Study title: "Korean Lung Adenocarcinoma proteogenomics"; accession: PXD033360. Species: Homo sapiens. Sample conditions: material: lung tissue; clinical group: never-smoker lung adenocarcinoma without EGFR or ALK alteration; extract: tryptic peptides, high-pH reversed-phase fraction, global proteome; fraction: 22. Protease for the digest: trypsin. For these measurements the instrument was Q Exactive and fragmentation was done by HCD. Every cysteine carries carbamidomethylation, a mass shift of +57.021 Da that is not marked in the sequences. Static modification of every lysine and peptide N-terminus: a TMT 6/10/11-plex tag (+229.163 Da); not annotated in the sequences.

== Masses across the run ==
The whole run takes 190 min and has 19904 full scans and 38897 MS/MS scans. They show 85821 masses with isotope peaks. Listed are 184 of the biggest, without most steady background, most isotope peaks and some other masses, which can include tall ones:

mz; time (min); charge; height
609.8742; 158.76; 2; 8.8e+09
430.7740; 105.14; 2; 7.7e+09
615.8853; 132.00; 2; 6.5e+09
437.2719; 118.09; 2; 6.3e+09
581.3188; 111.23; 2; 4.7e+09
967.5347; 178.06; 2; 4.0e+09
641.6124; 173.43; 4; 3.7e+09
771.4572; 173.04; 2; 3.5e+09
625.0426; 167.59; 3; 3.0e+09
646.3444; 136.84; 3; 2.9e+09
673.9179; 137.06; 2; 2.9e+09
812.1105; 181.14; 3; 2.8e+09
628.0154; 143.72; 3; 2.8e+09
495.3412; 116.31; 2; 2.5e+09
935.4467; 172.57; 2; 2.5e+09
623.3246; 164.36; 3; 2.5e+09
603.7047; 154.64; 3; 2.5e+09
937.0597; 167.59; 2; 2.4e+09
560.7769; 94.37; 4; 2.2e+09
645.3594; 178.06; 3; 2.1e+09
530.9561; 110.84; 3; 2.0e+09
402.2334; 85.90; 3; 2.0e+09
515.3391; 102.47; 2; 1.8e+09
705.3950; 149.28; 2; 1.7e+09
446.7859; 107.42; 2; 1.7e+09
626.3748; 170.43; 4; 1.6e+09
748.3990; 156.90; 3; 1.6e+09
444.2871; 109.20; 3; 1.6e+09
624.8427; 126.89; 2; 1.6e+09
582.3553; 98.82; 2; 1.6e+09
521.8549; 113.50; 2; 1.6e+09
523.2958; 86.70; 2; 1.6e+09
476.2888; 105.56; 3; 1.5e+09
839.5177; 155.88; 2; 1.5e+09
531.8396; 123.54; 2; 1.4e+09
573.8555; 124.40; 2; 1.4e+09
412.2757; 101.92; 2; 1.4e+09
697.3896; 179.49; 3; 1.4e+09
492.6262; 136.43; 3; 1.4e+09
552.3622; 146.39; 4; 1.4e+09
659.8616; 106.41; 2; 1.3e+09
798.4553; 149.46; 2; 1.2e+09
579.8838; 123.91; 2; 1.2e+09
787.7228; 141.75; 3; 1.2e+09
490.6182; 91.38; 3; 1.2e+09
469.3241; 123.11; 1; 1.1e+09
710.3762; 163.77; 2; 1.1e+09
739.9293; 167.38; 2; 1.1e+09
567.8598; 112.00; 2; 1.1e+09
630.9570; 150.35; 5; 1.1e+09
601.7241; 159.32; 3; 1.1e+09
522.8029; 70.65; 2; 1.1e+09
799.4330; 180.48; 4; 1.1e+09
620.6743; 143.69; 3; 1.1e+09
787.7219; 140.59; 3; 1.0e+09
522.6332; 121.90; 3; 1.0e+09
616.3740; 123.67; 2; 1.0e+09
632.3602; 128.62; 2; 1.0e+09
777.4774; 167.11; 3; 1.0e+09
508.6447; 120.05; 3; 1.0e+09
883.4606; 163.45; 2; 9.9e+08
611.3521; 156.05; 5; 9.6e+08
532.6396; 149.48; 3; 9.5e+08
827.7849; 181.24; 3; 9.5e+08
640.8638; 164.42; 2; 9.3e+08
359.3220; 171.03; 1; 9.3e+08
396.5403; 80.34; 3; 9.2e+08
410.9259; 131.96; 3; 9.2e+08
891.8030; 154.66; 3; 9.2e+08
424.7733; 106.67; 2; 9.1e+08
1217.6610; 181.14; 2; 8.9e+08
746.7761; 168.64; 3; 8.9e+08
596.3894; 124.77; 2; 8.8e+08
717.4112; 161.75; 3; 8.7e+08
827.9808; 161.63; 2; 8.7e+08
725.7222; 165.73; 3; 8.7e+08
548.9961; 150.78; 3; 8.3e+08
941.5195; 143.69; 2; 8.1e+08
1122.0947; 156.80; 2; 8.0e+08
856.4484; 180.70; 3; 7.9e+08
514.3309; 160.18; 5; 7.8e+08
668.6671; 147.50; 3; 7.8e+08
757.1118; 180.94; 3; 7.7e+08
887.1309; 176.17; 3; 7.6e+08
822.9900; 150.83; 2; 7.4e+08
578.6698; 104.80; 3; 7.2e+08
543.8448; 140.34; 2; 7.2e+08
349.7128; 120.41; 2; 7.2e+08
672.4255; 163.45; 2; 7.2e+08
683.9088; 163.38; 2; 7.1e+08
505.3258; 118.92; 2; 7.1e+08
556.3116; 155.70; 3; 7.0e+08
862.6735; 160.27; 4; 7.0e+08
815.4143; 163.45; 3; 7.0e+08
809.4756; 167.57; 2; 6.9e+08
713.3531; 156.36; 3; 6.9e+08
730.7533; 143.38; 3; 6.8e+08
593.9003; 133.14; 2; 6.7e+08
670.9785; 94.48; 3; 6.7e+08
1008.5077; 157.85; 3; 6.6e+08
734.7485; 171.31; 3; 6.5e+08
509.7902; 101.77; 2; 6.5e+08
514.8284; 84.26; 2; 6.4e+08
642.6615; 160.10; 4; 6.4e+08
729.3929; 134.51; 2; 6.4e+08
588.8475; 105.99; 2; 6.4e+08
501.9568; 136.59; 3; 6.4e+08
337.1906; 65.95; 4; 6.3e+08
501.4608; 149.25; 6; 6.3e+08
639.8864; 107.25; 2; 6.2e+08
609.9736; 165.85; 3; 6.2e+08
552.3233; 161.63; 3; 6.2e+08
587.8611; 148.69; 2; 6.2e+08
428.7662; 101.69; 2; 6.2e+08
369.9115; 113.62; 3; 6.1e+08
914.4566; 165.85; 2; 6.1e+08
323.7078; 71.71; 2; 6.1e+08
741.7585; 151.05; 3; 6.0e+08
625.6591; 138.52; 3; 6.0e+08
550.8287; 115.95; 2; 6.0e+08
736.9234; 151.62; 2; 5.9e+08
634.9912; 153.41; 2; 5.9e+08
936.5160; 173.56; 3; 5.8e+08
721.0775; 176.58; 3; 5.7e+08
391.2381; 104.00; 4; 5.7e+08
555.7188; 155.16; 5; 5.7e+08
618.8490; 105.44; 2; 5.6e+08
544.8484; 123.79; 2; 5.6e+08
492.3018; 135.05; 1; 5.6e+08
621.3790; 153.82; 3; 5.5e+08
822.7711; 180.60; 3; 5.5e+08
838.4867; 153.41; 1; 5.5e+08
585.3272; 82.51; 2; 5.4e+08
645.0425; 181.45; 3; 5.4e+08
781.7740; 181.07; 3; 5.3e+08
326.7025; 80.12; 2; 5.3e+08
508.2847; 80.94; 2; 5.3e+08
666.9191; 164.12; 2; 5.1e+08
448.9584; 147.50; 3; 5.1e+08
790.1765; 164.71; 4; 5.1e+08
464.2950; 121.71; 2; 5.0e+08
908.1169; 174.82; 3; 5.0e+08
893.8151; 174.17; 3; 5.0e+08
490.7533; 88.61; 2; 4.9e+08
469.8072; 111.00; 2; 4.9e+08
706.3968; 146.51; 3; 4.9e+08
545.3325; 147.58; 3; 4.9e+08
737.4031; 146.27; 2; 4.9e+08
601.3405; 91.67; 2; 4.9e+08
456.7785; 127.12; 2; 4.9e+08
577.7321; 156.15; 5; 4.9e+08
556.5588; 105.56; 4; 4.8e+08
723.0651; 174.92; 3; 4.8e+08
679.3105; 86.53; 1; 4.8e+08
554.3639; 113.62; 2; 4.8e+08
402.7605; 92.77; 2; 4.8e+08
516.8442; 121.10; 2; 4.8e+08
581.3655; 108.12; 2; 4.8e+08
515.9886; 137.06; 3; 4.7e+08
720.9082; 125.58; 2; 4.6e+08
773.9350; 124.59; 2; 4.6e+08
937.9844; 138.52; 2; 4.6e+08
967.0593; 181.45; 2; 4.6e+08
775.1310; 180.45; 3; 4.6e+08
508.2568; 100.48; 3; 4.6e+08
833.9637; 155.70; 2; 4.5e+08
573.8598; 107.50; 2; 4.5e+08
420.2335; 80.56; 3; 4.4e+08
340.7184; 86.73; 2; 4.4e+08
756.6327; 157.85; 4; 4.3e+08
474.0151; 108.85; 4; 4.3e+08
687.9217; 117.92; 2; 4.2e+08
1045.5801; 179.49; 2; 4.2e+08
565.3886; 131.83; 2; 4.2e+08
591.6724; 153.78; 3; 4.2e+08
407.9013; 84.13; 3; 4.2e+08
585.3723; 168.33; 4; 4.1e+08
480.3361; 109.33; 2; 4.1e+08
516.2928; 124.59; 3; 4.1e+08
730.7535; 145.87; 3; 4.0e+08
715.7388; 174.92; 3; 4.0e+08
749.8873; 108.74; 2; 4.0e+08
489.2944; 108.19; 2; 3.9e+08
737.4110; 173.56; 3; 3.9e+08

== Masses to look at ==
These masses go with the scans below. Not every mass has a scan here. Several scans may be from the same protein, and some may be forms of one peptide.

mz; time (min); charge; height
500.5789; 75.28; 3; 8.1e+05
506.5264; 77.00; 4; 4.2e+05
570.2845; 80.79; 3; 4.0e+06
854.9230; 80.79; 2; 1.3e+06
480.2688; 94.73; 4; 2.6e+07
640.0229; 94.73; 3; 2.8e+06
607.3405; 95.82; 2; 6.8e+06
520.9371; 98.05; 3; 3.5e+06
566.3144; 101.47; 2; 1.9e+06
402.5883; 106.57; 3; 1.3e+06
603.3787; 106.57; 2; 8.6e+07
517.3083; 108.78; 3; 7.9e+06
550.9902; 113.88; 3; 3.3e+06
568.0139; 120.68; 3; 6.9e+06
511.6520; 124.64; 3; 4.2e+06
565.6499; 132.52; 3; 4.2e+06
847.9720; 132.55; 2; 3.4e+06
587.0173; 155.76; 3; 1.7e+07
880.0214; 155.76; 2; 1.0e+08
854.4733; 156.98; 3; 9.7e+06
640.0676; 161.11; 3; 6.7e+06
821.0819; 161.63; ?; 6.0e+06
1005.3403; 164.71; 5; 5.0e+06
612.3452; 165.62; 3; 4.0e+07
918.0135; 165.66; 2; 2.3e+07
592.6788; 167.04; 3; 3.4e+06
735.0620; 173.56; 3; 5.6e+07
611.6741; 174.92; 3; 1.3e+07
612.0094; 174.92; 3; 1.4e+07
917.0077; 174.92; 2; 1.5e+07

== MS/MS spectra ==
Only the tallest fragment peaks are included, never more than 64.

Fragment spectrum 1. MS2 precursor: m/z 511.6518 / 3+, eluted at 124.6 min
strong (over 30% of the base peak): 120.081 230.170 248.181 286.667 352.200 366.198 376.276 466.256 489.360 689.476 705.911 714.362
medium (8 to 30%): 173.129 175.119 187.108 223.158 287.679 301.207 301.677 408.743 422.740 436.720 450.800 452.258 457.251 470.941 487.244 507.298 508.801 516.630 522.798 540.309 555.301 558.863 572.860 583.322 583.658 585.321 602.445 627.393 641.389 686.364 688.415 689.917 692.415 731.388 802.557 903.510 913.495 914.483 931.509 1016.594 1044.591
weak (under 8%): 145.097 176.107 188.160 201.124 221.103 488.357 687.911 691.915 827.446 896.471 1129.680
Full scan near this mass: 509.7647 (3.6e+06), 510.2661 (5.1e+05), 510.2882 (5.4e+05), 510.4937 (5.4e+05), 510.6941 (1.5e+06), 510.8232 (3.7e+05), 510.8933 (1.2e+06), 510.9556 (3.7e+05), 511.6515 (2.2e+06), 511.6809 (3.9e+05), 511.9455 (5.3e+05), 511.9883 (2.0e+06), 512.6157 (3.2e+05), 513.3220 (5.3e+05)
Peaks accounted for: 376.276 [y1], 489.360 [y2], 230.170 [intact tag], 366.198 [b4++], 466.256 [b6++], 689.476 [y4], 714.362 [b4-NH3], 457.251 [b6-H2O++], 602.445 [y3], 585.321 [b3-NH3], 731.388 [b4], 522.798 [b7++], 422.740 [b5++], 931.509 [b6], 1016.594 [a7], 301.677 [b3++], 913.495 [b6-H2O], 914.483 [b6-NH3], 1044.591 [b7], 173.129 [int. LS-CO], 903.510 [a6], 802.557 [y5], 827.446 [b5-NH3], 201.124 [int. LS]
Top hit: RSEELSLLK
Probability correct: 0.99

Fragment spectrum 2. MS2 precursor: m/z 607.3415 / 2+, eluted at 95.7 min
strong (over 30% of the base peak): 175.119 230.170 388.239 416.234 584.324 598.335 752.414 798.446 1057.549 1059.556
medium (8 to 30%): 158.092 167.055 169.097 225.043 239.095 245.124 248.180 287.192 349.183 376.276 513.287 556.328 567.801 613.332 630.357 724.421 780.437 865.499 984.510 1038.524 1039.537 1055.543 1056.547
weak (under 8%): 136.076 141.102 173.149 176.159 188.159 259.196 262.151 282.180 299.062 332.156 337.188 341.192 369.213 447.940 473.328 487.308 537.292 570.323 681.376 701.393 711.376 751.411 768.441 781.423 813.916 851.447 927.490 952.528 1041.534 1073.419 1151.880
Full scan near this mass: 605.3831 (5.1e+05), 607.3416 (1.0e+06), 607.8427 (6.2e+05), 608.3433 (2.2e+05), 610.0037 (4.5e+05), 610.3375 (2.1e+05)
Peaks accounted for: 798.446 [y8], 584.324 [b4], 230.170 [intact tag], 416.234 [b2], 752.414 [b6], 388.239 [a2], 175.119 [y1], 598.335 [prec-H2O++], 630.357 [y6], 556.328 [a4], 287.192 [b1], 169.097 [int. PA], 724.421 [a6], 613.332 [y6-NH3], 158.092 [y1-NH3], 513.287 [b3], 349.183 [y3], 865.499 [b7], 245.124 [y2-NH3], 780.437 [y8-H2O], 952.528 [b8], 701.393 [y7], 781.423 [y8-NH3], 337.188 [int. PAPA], 332.156 [y3-NH3], 681.376 [b5], 141.102 [int. PA-CO], 259.196 [a1], 282.180 [int. PAL], 927.490 [y9], 262.151 [y2], 369.213 [int. PALS]
Top hit: GEPAPALSSR
Probability correct: 0.99

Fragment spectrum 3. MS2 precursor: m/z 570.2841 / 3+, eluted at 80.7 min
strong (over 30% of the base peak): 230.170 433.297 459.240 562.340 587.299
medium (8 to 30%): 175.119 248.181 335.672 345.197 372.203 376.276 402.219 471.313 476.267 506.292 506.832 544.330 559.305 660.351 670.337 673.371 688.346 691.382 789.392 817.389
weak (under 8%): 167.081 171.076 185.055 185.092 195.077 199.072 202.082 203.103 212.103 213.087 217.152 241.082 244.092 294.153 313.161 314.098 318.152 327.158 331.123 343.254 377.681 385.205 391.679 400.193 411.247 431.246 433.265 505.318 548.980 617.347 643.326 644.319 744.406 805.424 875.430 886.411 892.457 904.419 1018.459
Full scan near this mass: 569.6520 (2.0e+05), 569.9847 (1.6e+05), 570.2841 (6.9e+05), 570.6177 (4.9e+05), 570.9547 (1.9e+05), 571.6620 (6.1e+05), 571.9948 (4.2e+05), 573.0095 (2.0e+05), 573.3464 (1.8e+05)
Peaks accounted for: 433.297 [y2], 562.340 [y3], 587.299 [b4], 459.240 [b3], 230.170 [intact tag], 376.276 [y1], 688.346 [b5], 670.337 [b5-H2O], 559.305 [a4], 817.389 [b6], 691.382 [y4], 789.392 [a6], 345.197 [b1], 673.371 [y4-H2O], 660.351 [a5], 402.219 [b2], 544.330 [y3-H2O], 904.419 [b7], 202.082 [int. SN], 892.457 [y6], 875.430 [y6-NH3], 886.411 [b7-H2O], 805.424 [y5], 1018.459 [b8], 331.123 [int. ESN], 217.152 [y2++], 244.092 [int. NE], 431.246 [a3]
Top hit: DGGQTESNEEGK
Probability correct: 0.99

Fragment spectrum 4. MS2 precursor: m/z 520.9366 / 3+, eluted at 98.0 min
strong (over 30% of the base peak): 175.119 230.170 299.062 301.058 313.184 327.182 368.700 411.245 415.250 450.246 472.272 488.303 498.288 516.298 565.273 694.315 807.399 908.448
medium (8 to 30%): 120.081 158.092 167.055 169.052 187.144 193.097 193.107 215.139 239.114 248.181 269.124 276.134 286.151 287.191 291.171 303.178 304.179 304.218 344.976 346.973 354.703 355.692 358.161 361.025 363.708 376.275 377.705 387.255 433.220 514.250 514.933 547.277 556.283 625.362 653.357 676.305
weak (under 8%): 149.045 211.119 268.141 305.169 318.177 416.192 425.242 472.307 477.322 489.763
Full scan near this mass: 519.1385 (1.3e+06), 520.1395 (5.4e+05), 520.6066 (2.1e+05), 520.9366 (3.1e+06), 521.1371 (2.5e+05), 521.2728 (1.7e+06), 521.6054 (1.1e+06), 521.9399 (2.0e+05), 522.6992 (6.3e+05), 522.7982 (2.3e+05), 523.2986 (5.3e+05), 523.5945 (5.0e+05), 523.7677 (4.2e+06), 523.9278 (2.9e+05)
Peaks accounted for: 516.298 [b3], 450.246 [y3], 415.250 [b2], 807.399 [y6], 175.119 [y1], 488.303 [a3], 694.315 [y5], 908.448 [y7], 230.170 [intact tag], 327.182 [b4++], 368.700 [b5-H2O++], 498.288 [b3-H2O], 565.273 [y4], 387.255 [a2], 287.191 [b1], 377.705 [b5++], 120.081 [imm(F)], 547.277 [b8-H2O++], 187.144 [int. TL-CO], 286.151 [y2-NH3], 514.933 [prec-H2O+++], 653.357 [b4], 358.161 [int. LED], 158.092 [y1-NH3], 276.134 [int. FQ], 625.362 [a4], 215.139 [int. TL], 239.114 [int. TH], 676.305 [y5-H2O], 303.178 [y2], 433.220 [y3-NH3], 556.283 [b8++], 514.250 [y8-H2O++], 489.763 [b7-H2O++], 318.177 [b4-H2O++], 425.242 [b6-H2O++], 211.119 [int. TH-CO]
Top hit: GQTHTLEDFQR
Probability correct: 0.99

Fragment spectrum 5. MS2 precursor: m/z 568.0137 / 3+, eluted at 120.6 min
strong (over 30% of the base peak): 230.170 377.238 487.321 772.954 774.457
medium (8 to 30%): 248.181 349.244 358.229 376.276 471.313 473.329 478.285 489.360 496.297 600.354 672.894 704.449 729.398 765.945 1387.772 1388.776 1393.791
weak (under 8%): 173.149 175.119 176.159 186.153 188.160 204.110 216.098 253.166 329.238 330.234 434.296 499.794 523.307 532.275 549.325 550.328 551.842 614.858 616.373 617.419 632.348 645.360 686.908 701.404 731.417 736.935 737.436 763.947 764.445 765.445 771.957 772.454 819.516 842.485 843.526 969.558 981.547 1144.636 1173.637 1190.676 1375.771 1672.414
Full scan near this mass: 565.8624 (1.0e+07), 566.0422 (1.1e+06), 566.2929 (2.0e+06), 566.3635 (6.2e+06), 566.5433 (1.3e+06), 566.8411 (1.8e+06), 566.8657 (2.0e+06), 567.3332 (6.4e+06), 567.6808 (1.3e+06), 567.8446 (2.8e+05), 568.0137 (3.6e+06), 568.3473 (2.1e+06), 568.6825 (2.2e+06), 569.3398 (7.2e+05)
Peaks accounted for: 230.170 [intact tag], 487.321 [y6++], 729.398 [b4], 376.276 [y1], 704.449 [y4], 358.229 [b1], 600.354 [b3], 489.360 [y2], 471.313 [b2], 843.526 [y5-NH3], 701.404 [a4], 551.842 [y7++], 499.794 [b6++], 330.234 [a1], 617.419 [y3], 842.485 [b5]
Top hit: QIEELRSQIK
Probability correct: 0.99

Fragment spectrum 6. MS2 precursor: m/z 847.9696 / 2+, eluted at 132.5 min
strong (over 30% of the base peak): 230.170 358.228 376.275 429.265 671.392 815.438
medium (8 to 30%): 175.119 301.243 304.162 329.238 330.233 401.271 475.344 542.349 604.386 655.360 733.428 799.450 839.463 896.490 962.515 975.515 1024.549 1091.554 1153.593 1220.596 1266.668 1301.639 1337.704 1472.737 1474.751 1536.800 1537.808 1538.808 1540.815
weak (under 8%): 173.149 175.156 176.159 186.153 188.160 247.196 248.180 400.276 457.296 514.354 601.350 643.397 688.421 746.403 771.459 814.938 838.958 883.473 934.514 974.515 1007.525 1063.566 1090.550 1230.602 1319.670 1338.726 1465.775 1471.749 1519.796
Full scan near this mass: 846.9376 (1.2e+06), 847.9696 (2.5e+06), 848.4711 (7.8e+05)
Peaks accounted for: 230.170 [intact tag], 358.228 [b1], 429.265 [b2], 376.275 [y1], 671.392 [b4], 799.450 [b5], 542.349 [b3], 475.344 [y2], 1220.596 [b8], 604.386 [y3], 330.233 [a1], 1091.554 [b7], 733.428 [y4], 1153.593 [y7], 1337.704 [y9], 896.490 [y5], 1266.668 [y8], 1024.549 [y6], 839.463 [prec-NH3++], 401.271 [a2], 962.515 [b6], 514.354 [a3], 838.958 [prec-H2O++], 771.459 [a5], 1319.670 [b9], 643.397 [a4], 1007.525 [y6-NH3], 1063.566 [a7], 934.514 [a6]
Top hit: QALEQYEEVK
Probability correct: 0.99

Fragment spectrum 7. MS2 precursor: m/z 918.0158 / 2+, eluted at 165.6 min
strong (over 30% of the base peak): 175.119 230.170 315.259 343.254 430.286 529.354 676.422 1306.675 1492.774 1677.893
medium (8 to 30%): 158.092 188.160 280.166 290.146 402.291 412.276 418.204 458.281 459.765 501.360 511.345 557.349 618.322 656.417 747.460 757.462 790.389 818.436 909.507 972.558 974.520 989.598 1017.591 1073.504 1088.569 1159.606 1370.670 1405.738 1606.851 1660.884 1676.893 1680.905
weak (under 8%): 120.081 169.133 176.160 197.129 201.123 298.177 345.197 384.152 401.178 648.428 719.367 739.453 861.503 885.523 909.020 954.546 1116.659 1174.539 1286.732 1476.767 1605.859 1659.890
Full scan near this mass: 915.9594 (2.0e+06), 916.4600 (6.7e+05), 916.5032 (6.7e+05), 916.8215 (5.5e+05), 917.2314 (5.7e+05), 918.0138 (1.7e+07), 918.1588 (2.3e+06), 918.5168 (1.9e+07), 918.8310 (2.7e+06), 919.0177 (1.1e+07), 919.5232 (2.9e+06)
Peaks accounted for: 230.170 [intact tag], 430.286 [b2], 175.119 [y1], 343.254 [b1], 529.354 [b3], 315.259 [a1], 676.422 [b4], 1492.774 [y14], 1306.675 [y12], 501.360 [a3], 747.460 [b5], 1159.606 [y11], 1017.591 [b8], 974.520 [y9], 1088.569 [y10], 402.291 [a2], 818.436 [y7], 618.322 [y5], 1405.738 [y13], 511.345 [b3-H2O], 909.507 [prec-NH3++], 412.276 [b2-H2O], 989.598 [a8], 158.092 [y1-NH3], 290.146 [y2], 418.204 [y3], 648.428 [a4], 401.178 [y3-NH3], 861.503 [b6], 719.367 [y6], 1116.659 [b9], 201.123 [int. VT], 120.081 [imm(F)], 1286.732 [b11-H2O]
Top hit: LSVFANGVVTSIQDR
Probability correct: 0.99

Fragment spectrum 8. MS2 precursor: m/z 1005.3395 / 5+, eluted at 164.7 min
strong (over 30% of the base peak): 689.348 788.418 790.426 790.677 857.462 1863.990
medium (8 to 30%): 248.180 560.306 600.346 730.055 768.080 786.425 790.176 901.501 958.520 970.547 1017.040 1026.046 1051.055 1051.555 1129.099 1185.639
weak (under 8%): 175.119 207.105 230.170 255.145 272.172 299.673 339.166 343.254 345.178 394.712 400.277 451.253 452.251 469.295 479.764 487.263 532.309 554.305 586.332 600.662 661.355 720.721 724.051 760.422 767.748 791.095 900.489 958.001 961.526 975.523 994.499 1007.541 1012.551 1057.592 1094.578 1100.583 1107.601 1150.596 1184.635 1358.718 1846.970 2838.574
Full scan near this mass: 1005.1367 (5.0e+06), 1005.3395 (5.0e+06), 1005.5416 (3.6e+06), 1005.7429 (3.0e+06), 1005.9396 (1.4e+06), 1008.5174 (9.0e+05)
Peaks accounted for: none made
Top hit: unidentified

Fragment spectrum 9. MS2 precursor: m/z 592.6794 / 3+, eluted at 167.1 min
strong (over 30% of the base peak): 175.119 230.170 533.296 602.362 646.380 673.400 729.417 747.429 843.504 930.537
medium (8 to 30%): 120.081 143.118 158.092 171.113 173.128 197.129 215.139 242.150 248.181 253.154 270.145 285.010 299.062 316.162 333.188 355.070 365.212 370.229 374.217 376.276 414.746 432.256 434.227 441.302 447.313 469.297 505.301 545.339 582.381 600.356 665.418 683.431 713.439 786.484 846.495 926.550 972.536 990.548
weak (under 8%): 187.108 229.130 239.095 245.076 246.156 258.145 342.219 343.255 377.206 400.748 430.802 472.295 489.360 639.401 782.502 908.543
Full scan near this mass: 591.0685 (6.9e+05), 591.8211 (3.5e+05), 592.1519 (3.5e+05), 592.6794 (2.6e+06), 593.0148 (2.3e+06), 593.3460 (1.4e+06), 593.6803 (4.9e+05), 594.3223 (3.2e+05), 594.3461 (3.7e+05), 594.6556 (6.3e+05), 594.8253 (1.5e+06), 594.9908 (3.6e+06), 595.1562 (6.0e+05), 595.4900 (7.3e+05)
Peaks accounted for: 602.362 [y6], 533.296 [b3], 673.400 [y7], 646.380 [b4], 747.429 [b5], 930.537 [y10], 729.417 [b5-H2O], 175.119 [y1], 843.504 [y9], 230.170 [intact tag], 432.256 [y4], 469.297 [b3-CH4SO], 990.548 [b8], 582.381 [b4-CH4SO], 683.431 [b5-CH4SO], 333.188 [y3], 505.301 [a3], 545.339 [y5], 926.550 [b8-CH4SO], 316.162 [y3-NH3], 197.129 [int. IT-H2O], 434.227 [b2], 242.150 [int. GLA], 158.092 [y1-NH3], 786.484 [y8], 846.495 [b6], 370.229 [b2-CH4SO], 143.118 [int. GL-CO], 171.113 [int. GL], 215.139 [int. IT], 972.536 [b8-H2O], 246.156 [y2], 258.145 [int. SGL], 377.206 [b1], 782.502 [b6-CH4SO], 187.108 [int. VS], 229.130 [y2-NH3]
Top hit: M(+15.99)GVITVSGLAGLVSAR
Probability correct: 0.99

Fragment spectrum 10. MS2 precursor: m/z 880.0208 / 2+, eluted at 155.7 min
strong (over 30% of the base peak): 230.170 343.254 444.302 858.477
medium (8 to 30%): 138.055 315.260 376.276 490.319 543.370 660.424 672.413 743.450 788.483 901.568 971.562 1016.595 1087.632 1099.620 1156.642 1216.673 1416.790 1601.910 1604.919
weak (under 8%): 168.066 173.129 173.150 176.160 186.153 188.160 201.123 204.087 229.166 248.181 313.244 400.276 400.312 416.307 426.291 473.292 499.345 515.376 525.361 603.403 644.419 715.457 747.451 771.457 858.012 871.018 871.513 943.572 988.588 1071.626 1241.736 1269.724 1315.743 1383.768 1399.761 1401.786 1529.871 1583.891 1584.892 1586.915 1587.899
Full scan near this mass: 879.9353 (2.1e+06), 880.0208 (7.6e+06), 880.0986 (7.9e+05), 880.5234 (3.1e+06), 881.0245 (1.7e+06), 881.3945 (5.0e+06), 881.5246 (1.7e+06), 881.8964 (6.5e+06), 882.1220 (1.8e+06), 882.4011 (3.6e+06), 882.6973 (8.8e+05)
Peaks accounted for: 230.170 [intact tag], 858.477 [b6], 343.254 [b1], 444.302 [b2], 660.424 [y4], 672.413 [b4], 490.319 [y2], 376.276 [y1], 901.568 [y6], 315.260 [a1], 543.370 [b3], 1087.632 [y8], 1099.620 [b8], 788.483 [y5], 971.562 [b7], 1156.642 [b9], 1216.673 [y9], 743.450 [b5], 1416.790 [y11], 1016.595 [y7], 603.403 [y3], 644.419 [a4], 515.376 [a3], 1315.743 [y10], 871.513 [prec-NH3++], 771.457 [y5-NH3], 1269.724 [b10], 416.307 [a2], 426.291 [b2-H2O], 871.018 [prec-H2O++], 1383.768 [b11], 525.361 [b3-H2O], 473.292 [y2-NH3], 943.572 [a7], 1241.736 [a10], 1071.626 [a8], 715.457 [a5], 1399.761 [y11-NH3], 201.123 [int. TV], 173.129 [int. TV-CO]
Top hit: LTVEADLQGLNK
Probability correct: 0.99

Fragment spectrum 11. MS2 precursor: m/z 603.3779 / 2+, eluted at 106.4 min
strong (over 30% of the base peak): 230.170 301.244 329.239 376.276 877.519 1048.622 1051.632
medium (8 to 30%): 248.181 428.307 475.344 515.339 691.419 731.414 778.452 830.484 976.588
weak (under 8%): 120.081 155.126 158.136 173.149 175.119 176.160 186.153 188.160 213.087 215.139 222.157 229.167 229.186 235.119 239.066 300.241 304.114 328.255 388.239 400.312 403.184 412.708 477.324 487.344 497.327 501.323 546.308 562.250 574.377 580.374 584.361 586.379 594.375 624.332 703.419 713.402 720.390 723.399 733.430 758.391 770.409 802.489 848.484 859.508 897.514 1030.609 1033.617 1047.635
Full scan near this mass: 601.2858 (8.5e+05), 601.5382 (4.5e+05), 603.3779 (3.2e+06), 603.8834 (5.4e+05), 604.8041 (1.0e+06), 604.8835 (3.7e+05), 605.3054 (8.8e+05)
Peaks accounted for: 230.170 [intact tag], 329.239 [b1], 376.276 [y1], 877.519 [y6], 301.244 [a1], 778.452 [y5], 731.414 [b5], 428.307 [b2], 475.344 [y2], 830.484 [b6], 691.419 [y4], 515.339 [b3], 703.419 [a5], 400.312 [a2], 594.375 [prec-H2O++], 713.402 [b5-H2O], 802.489 [a6], 584.361 [b4-H2O], 859.508 [y6-H2O], 403.184 [int. VSSE], 487.344 [a3], 586.379 [y3-H2O], 497.327 [b3-H2O], 304.114 [int. SSE]
Top hit: VVSSEVK
Probability correct: 0.98

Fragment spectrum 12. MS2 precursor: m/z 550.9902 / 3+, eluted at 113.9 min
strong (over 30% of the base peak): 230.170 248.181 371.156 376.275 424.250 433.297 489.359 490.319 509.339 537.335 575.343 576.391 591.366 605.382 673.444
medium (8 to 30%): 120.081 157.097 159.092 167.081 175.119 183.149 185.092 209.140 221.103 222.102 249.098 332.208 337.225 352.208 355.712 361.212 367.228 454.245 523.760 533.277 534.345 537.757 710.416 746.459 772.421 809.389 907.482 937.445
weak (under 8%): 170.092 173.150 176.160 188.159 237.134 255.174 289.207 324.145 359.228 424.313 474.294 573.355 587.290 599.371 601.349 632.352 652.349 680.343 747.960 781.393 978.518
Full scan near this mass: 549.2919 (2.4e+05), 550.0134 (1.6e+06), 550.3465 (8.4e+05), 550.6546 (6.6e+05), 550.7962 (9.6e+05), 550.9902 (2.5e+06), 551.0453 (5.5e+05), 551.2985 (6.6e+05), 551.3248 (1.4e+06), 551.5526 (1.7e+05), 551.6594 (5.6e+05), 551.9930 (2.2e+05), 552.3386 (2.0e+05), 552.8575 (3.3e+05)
Peaks accounted for: 537.335 [b3], 230.170 [intact tag], 376.275 [y1], 576.391 [y3], 673.444 [y4], 371.156 [int. PSAD], 424.250 [b2], 489.359 [y2], 509.339 [a3], 907.482 [b7], 337.225 [y4++], 361.212 [b5++], 454.245 [b7++], 367.228 [b1], 352.208 [b5-H2O++], 978.518 [b8]
Top hit: HGLPSADAPSLK
Probability correct: 0.99

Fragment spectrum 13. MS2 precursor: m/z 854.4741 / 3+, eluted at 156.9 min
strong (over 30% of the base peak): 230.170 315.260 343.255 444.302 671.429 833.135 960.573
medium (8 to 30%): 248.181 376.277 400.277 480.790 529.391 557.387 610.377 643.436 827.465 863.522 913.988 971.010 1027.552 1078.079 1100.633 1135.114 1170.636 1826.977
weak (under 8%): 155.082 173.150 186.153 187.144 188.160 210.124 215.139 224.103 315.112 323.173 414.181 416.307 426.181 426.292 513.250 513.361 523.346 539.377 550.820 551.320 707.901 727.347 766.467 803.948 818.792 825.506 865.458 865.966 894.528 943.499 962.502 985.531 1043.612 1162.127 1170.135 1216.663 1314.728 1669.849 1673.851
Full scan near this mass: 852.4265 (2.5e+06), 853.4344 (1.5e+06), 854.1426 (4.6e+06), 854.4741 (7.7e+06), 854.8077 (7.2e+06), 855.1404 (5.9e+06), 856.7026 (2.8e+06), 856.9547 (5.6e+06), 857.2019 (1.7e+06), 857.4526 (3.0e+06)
Peaks accounted for: 230.170 [intact tag], 833.135 [prec-CH4SO+++], 444.302 [b2], 671.429 [b4], 960.573 [y7], 343.255 [b1], 315.260 [a1], 557.387 [b3], 480.790 [y7++], 863.522 [y6], 376.277 [y1], 610.377 [y3], 529.391 [a3], 1826.977 [y16-CH4SO], 1100.633 [y9-CH4SO], 643.436 [a4], 414.181 [int. PGCV], 985.531 [b7], 315.112 [int. PGC], 187.144 [int. TI-CO], 426.292 [b2-H2O], 825.506 [b6], 416.307 [a2], 523.346 [y2], 539.377 [b3-H2O], 155.082 [int. PG], 766.467 [y5], 513.250 [int. PGCVV], 1043.612 [y8-CH4SO], 215.139 [int. TI], 1314.728 [y11-CH4SO]
Top hit: ITINPGCVVVDGM(+15.99)PPGVSFK
Probability correct: 0.90

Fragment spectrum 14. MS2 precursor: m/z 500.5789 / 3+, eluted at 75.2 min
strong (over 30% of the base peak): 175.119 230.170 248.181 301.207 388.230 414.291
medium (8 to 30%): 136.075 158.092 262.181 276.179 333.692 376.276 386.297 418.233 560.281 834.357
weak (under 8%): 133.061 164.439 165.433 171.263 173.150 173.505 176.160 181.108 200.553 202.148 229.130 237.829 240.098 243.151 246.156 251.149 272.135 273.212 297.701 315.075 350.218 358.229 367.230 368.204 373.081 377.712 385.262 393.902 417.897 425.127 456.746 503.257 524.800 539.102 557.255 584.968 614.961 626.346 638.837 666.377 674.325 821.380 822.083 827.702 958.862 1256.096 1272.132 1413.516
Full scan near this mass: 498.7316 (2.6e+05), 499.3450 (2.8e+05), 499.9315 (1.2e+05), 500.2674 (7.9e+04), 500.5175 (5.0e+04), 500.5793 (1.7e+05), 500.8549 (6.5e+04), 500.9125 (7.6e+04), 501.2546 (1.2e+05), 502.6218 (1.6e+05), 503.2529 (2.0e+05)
Peaks accounted for: 414.291 [b2], 230.170 [intact tag], 175.119 [y1], 301.207 [b1], 388.230 [y3], 333.692 [b4++], 386.297 [a2], 560.281 [y5], 276.179 [b3++], 158.092 [y1-NH3], 834.357 [y7], 272.135 [y2-NH3], 273.212 [a1], 503.257 [y4], 674.325 [y6], 666.377 [b4], 251.149 [int. LH]
Top hit: ALHDCNGDVNR
Probability correct: 0.99

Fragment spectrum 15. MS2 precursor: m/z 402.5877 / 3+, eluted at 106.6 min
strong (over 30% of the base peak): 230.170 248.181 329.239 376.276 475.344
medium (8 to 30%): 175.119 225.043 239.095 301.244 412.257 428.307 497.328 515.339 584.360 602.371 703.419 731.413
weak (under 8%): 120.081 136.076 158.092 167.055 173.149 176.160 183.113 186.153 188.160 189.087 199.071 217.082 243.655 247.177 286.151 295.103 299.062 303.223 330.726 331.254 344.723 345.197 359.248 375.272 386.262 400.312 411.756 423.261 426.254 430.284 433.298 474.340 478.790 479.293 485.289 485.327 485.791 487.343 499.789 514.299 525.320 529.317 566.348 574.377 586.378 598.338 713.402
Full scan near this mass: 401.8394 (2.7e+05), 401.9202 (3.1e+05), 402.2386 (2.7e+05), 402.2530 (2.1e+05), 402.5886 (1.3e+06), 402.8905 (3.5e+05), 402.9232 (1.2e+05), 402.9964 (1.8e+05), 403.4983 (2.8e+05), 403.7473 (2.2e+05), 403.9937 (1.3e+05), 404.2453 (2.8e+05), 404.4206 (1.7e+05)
Same neutral mass as scan 11, in a different charge state and at about the same time. Recurring here: scan 11's b1, b2, b3, b5, y1 and y2.
Peaks accounted for: 376.276 [y1], 230.170 [intact tag], 329.239 [b1], 475.344 [y2], 428.307 [b2], 584.360 [b4-H2O], 515.339 [b3], 497.328 [b3-H2O], 731.413 [b5], 602.371 [b4], 301.244 [a1], 703.419 [a5], 574.377 [a4], 586.378 [y3-H2O], 199.071 [int. SE-H2O], 487.343 [a3], 400.312 [a2], 713.402 [b5-H2O], 359.248 [y1-NH3], 217.082 [int. SE], 189.087 [int. SE-CO]
Top hit: VVSSEVK
Probability correct: 0.99

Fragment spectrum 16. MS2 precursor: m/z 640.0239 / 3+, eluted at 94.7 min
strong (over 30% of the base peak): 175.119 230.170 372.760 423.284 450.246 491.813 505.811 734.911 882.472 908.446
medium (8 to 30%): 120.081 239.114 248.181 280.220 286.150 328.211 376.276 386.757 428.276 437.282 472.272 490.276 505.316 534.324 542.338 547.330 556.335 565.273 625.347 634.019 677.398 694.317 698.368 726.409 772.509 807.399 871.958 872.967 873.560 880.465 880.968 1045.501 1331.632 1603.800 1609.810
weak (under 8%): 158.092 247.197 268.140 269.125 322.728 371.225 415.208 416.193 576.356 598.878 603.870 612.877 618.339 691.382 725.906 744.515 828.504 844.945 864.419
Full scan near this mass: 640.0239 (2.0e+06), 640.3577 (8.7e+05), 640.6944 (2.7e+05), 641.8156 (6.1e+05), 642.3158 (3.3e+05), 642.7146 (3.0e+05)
Compared with scan 4, this peptide measures about 357.26 Da heavier. Recurring here: that scan's y1, y3, y4, y5, y6 and y7. Moved by the same mass, divided by the ion's charge: that scan's b2 to 772.509 (b3 here), b3 to 873.560 (b4 here), b4++ to 505.811 (b5++ here), b5++ to 556.335 (b6++ here), b8++ to 734.911 (b9++ here).
Peaks accounted for: 450.246 [y3], 734.911 [b9++], 175.119 [y1], 230.170 [intact tag], 505.811 [b5++], 908.446 [y7], 386.757 [b3++], 556.335 [b6++], 807.399 [y6], 634.019 [prec-H2O+++], 547.330 [b6-H2O++], 565.273 [y4], 120.081 [imm(F)], 437.282 [b4++], 1045.501 [y8], 677.398 [b8++], 694.317 [y5], 1331.632 [y11], 286.150 [y2-NH3], 239.114 [int. TH], 772.509 [b3], 873.560 [b4], 428.276 [b4-H2O++], 158.092 [y1-NH3], 612.877 [b7++], 744.515 [a3], 603.870 [b7-H2O++], 725.906 [b9-H2O++], 322.728 [b2++]
Top hit: KGQTHTLEDFQR
Probability correct: 0.99

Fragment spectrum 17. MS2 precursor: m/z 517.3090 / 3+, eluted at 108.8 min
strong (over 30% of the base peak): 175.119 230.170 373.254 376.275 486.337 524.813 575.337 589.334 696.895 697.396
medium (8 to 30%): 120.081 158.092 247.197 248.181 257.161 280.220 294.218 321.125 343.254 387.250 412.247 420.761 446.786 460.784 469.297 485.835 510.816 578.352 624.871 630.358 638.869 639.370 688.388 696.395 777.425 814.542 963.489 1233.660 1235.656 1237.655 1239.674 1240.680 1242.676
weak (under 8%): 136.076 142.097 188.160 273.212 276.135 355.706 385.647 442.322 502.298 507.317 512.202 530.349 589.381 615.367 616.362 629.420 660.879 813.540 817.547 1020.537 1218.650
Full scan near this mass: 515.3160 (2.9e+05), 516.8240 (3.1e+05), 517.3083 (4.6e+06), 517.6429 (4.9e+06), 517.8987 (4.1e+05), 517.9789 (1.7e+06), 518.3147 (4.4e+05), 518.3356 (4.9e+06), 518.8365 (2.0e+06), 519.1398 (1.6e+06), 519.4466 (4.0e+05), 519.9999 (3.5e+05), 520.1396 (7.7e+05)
Peaks accounted for: 589.334 [b6++], 230.170 [intact tag], 175.119 [y1], 524.813 [b5++], 373.254 [y3], 387.250 [b3++], 639.370 [b7++ M+1], 460.784 [b4++], 638.869 [b7++], 963.489 [y8], 120.081 [imm(F)], 158.092 [y1-NH3], 777.425 [y6], 257.161 [y2-NH3], 630.358 [y5], 294.218 [b1++], 502.298 [y4]
Top hit: KGEFQEVVR
Probability correct: 0.99

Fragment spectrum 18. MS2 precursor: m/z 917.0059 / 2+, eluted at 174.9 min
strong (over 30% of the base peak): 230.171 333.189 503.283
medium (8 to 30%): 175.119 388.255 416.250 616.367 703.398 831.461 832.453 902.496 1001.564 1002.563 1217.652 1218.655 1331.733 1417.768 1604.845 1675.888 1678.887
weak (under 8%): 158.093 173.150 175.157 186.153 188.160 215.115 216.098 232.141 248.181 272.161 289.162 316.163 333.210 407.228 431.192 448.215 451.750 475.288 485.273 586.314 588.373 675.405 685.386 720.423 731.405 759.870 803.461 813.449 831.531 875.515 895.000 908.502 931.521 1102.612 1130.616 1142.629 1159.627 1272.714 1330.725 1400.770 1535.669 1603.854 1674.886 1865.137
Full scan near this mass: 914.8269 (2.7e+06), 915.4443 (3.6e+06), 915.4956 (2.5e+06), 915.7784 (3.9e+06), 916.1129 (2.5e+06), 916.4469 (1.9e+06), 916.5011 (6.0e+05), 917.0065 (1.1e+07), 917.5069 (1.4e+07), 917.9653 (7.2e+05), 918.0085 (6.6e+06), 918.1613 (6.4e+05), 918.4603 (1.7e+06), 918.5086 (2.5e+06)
Peaks accounted for: 333.189 [y3], 230.171 [intact tag], 503.283 [b2], 416.250 [b1], 175.119 [y1], 832.453 [y8], 902.496 [b6], 1417.768 [y14], 388.255 [a1], 831.461 [b5], 1002.563 [y10], 616.367 [b3], 1217.652 [y12], 703.398 [b4], 1001.564 [b7], 731.405 [y7], 1102.612 [b8], 1159.627 [b9], 908.502 [prec-NH3++], 448.215 [y4], 475.288 [a2], 158.093 [y1-NH3], 588.373 [a3], 931.521 [y9], 685.386 [b4-H2O], 1130.616 [y11], 1330.725 [y13], 232.141 [y2], 813.449 [b5-H2O], 431.192 [y4-NH3], 485.273 [b2-H2O], 1272.714 [b10], 803.461 [a5], 272.161 [int. AVT], 675.405 [a4], 215.115 [y2-NH3], 216.098 [int. SQ], 316.163 [y3-NH3]
Top hit: WSLSQAVTGLIDTGR
Probability correct: 0.99

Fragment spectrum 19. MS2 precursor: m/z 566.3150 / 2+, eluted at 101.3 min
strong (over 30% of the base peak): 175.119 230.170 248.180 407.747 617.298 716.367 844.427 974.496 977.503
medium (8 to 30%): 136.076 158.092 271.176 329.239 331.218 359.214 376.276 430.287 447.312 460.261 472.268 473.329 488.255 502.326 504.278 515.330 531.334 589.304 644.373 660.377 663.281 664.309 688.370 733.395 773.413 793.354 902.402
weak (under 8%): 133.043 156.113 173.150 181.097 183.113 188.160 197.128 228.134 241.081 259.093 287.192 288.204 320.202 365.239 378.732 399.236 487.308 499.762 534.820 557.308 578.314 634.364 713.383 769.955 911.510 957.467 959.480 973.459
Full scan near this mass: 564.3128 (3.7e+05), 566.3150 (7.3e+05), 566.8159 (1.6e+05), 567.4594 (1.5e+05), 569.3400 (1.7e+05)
Peaks accounted for: 230.170 [intact tag], 175.119 [y1], 617.298 [b3], 716.367 [b4], 844.427 [b5], 515.330 [y4], 158.092 [y1-NH3], 773.413 [y6], 488.255 [b2], 359.214 [b1], 331.218 [a1], 644.373 [y5], 271.176 [y2-NH3], 589.304 [a3], 688.370 [a4], 460.261 [a2], 288.204 [y2], 399.236 [y3-NH3], 557.308 [prec-H2O++]
Top hit: EEEVQLR
Probability correct: 0.98

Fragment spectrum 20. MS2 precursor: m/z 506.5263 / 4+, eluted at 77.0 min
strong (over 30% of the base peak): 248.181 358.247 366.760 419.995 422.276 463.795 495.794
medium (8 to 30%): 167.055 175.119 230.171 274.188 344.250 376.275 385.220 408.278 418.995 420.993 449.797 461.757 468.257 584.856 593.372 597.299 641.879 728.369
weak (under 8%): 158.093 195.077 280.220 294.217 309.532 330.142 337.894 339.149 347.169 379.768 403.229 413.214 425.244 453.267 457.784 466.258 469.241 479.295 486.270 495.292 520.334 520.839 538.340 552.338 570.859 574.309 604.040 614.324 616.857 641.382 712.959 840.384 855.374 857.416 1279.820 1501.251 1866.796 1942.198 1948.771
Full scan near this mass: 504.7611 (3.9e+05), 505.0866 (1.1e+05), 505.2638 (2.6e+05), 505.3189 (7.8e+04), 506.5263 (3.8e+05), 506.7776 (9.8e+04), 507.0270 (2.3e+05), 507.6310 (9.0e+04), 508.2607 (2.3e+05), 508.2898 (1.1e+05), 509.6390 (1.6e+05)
Peaks accounted for: 422.276 [b3++], 358.247 [b2++], 495.794 [b4++], 230.171 [intact tag], 175.119 [y1], 274.188 [y2], 294.217 [b1++], 616.857 [b6++], 552.338 [b5++], 158.093 [y1-NH3]
Top hit: KQQM(+15.99)LEWEMAVR
Probability correct: 0.90

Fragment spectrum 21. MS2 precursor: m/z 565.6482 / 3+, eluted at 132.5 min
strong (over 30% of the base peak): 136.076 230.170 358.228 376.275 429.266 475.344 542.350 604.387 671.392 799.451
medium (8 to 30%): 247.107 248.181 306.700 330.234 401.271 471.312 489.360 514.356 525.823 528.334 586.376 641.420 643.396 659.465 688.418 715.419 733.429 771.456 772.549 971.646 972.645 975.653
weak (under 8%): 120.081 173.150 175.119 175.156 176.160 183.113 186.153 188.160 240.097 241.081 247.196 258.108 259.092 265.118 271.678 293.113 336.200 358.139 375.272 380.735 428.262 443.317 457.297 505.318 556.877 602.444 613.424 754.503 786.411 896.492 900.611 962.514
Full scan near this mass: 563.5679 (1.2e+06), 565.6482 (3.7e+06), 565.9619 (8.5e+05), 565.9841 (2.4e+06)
Same neutral mass as scan 6, in a different charge state and at about the same time. Shared peaks include scan 6's b4, b5, b6, y1, y2, y3, y4 and y5.
Peaks accounted for: 376.275 [y1], 230.170 [intact tag], 429.266 [b2], 136.076 [imm(Y)], 542.350 [b3], 358.228 [b1], 799.451 [b5], 671.392 [b4], 475.344 [y2], 604.387 [y3], 330.234 [a1], 733.429 [y4], 514.356 [a3], 586.376 [y3-H2O], 715.419 [y4-H2O], 771.456 [a5], 401.271 [a2], 643.396 [a4], 240.097 [int. EQ-H2O], 265.118 [int. YE-CO], 293.113 [int. YE], 896.492 [y5], 241.081 [int. EE-H2O], 259.092 [int. EE], 962.514 [b6], 258.108 [int. EQ]
Top hit: QALEQYEEVK
Probability correct: 0.99

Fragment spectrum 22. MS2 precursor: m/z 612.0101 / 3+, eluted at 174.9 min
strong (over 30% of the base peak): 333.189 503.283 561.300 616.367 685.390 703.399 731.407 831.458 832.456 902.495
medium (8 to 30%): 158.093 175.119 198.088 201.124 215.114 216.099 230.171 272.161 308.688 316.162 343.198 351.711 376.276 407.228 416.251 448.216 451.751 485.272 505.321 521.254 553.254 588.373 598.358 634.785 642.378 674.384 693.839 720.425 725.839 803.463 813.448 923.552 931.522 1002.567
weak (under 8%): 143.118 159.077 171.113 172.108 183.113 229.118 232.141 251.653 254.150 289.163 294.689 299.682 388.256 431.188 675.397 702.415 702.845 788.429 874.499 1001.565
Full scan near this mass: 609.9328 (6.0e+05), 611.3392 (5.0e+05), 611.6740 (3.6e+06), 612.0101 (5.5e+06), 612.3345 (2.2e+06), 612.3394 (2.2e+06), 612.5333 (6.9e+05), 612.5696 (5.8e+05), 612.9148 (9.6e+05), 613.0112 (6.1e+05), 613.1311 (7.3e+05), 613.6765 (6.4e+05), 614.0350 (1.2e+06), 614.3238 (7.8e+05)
Peaks accounted for: 832.456 [y8], 333.189 [y3], 503.283 [b2], 831.458 [b5], 616.367 [b3], 731.407 [y7], 902.495 [b6], 685.390 [b4-H2O], 703.399 [b4], 561.300 [y5], 448.216 [y4], 175.119 [y1], 230.171 [intact tag], 485.272 [b2-H2O], 674.384 [y6], 931.522 [y9], 416.251 [b1], 272.161 [int. AVT], 813.448 [b5-H2O], 803.463 [a5], 158.093 [y1-NH3], 588.373 [a3], 201.124 [int. SL], 598.358 [b3-H2O], 215.114 [y2-NH3], 316.162 [y3-NH3], 1002.567 [y10], 216.099 [y4-NH3++], 431.188 [y4-NH3], 159.077 [int. TG], 874.499 [a6], 388.256 [a1], 183.113 [int. SL-H2O], 143.118 [int. AV-CO], 232.141 [y2], 229.118 [int. ID], 254.150 [int. AVT-H2O], 1001.565 [b7], 171.113 [int. AV]
Top hit: WSLSQAVTGLIDTGR via the M+1 peak
Probability correct: 0.99

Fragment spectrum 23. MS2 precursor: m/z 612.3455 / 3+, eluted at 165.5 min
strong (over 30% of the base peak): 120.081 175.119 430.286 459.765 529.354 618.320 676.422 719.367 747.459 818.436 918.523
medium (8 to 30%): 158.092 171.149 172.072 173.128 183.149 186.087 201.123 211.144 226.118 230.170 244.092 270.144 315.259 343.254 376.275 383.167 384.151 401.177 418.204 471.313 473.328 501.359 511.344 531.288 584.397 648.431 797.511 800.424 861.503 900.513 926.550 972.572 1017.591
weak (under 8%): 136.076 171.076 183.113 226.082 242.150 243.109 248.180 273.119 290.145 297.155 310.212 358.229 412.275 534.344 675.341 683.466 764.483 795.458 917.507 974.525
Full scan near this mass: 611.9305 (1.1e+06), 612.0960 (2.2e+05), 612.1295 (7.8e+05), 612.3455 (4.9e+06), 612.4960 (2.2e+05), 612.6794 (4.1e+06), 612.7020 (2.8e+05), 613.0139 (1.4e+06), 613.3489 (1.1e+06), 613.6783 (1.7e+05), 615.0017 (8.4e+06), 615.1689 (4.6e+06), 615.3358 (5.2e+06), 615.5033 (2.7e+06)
Same neutral mass as scan 7, in a different charge state and at about the same time. Shared peaks include scan 7's b8, y1, y2, y3, y5, y6, y7 and y9.
Peaks accounted for: 676.422 [b4], 818.436 [y7], 529.354 [b3], 719.367 [y6], 918.523 [b7], 747.459 [b5], 175.119 [y1], 618.320 [y5], 430.286 [b2], 120.081 [imm(F)], 230.170 [intact tag], 861.503 [b6], 501.359 [a3], 531.288 [y4], 343.254 [b1], 418.204 [y3], 401.177 [y3-NH3], 648.431 [a4], 511.344 [b3-H2O], 172.072 [int. NG], 173.128 [int. VT-CO], 900.513 [b7-H2O], 244.092 [int. QD], 158.092 [y1-NH3], 1017.591 [b8], 315.259 [a1], 186.087 [int. AN], 201.123 [int. VT], 800.424 [y7-H2O], 917.507 [y8], 974.525 [y9], 243.109 [int. ANG], 290.145 [y2], 412.275 [b2-H2O], 242.150 [int. IQ], 183.113 [int. VT-H2O], 273.119 [y2-NH3]
Top hit: LSVFANGVVTSIQDR
Probability correct: 0.99

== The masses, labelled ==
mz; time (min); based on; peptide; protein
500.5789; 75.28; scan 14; ALHDCNGDVNR; UBAP2L
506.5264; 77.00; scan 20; KQQM(+15.99)LEWEMAVR; SPTBN2
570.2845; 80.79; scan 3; DGGQTESNEEGK; UBAP2L
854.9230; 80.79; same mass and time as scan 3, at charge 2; DGGQTESNEEGK; UBAP2L
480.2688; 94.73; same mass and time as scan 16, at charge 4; KGQTHTLEDFQR; HSD17B10
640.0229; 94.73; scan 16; KGQTHTLEDFQR; HSD17B10
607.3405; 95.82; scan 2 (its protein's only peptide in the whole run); GEPAPALSSR; ZFP36L1 (rests on one peptide)
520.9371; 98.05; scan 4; GQTHTLEDFQR; HSD17B10
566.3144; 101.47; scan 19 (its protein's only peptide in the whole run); EEEVQLR; AP5M1 (rests on one peptide)
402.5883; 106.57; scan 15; VVSSEVK; KRT20 (or a close relative)
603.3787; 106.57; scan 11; VVSSEVK; KRT20 (or a close relative)
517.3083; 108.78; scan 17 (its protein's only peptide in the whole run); KGEFQEVVR; TBL2 (rests on one peptide)
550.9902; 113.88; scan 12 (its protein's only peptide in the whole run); HGLPSADAPSLK; SLC12A4 (rests on one peptide)
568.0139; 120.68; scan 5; QIEELRSQIK; KRT20 (or a close relative)
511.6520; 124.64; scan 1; RSEELSLLK; FERMT1
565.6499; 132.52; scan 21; QALEQYEEVK; SWAP70
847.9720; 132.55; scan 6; QALEQYEEVK; SWAP70
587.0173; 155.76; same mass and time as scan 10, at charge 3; LTVEADLQGLNK; KRT20 (or a close relative)
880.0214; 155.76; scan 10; LTVEADLQGLNK; KRT20 (or a close relative)
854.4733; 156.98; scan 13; ITINPGCVVVDGM(+15.99)PPGVSFK; GTF2I
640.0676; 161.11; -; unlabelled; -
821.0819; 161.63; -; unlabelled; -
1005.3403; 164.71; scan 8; unlabelled; -
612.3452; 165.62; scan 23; LSVFANGVVTSIQDR; ARFGAP3
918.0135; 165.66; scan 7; LSVFANGVVTSIQDR; ARFGAP3
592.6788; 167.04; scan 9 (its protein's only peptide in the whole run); M(+15.99)GVITVSGLAGLVSAR; APOOL (rests on one peptide)
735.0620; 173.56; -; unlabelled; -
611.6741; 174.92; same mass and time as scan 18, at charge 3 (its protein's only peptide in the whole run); WSLSQAVTGLIDTGR; SKIC3 (rests on one peptide)
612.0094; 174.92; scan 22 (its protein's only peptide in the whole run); WSLSQAVTGLIDTGR via the M+1 peak; SKIC3 (rests on one peptide)
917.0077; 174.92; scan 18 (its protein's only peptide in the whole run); WSLSQAVTGLIDTGR; SKIC3 (rests on one peptide)

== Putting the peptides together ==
- Scans 3 and 14: 2 peptides of Ubiquitin-associated protein 2-like (UBAP2L, Q14157). These scans cover residues 71-81 and 110-121 of its 1087 residues.
- Scans 4 and 16: 2 peptides of 3-hydroxyacyl-CoA dehydrogenase type-2 (HSD17B10, Q99714). These scans cover residues 105-116 of its 261 residues.
- Scans 5, 10, 11 and 15: 3 peptides of Keratin, type I cytoskeletal 20 (KRT20, P35900). These scans cover residues 123-132, 167-178 and 412-418 of its 424 residues.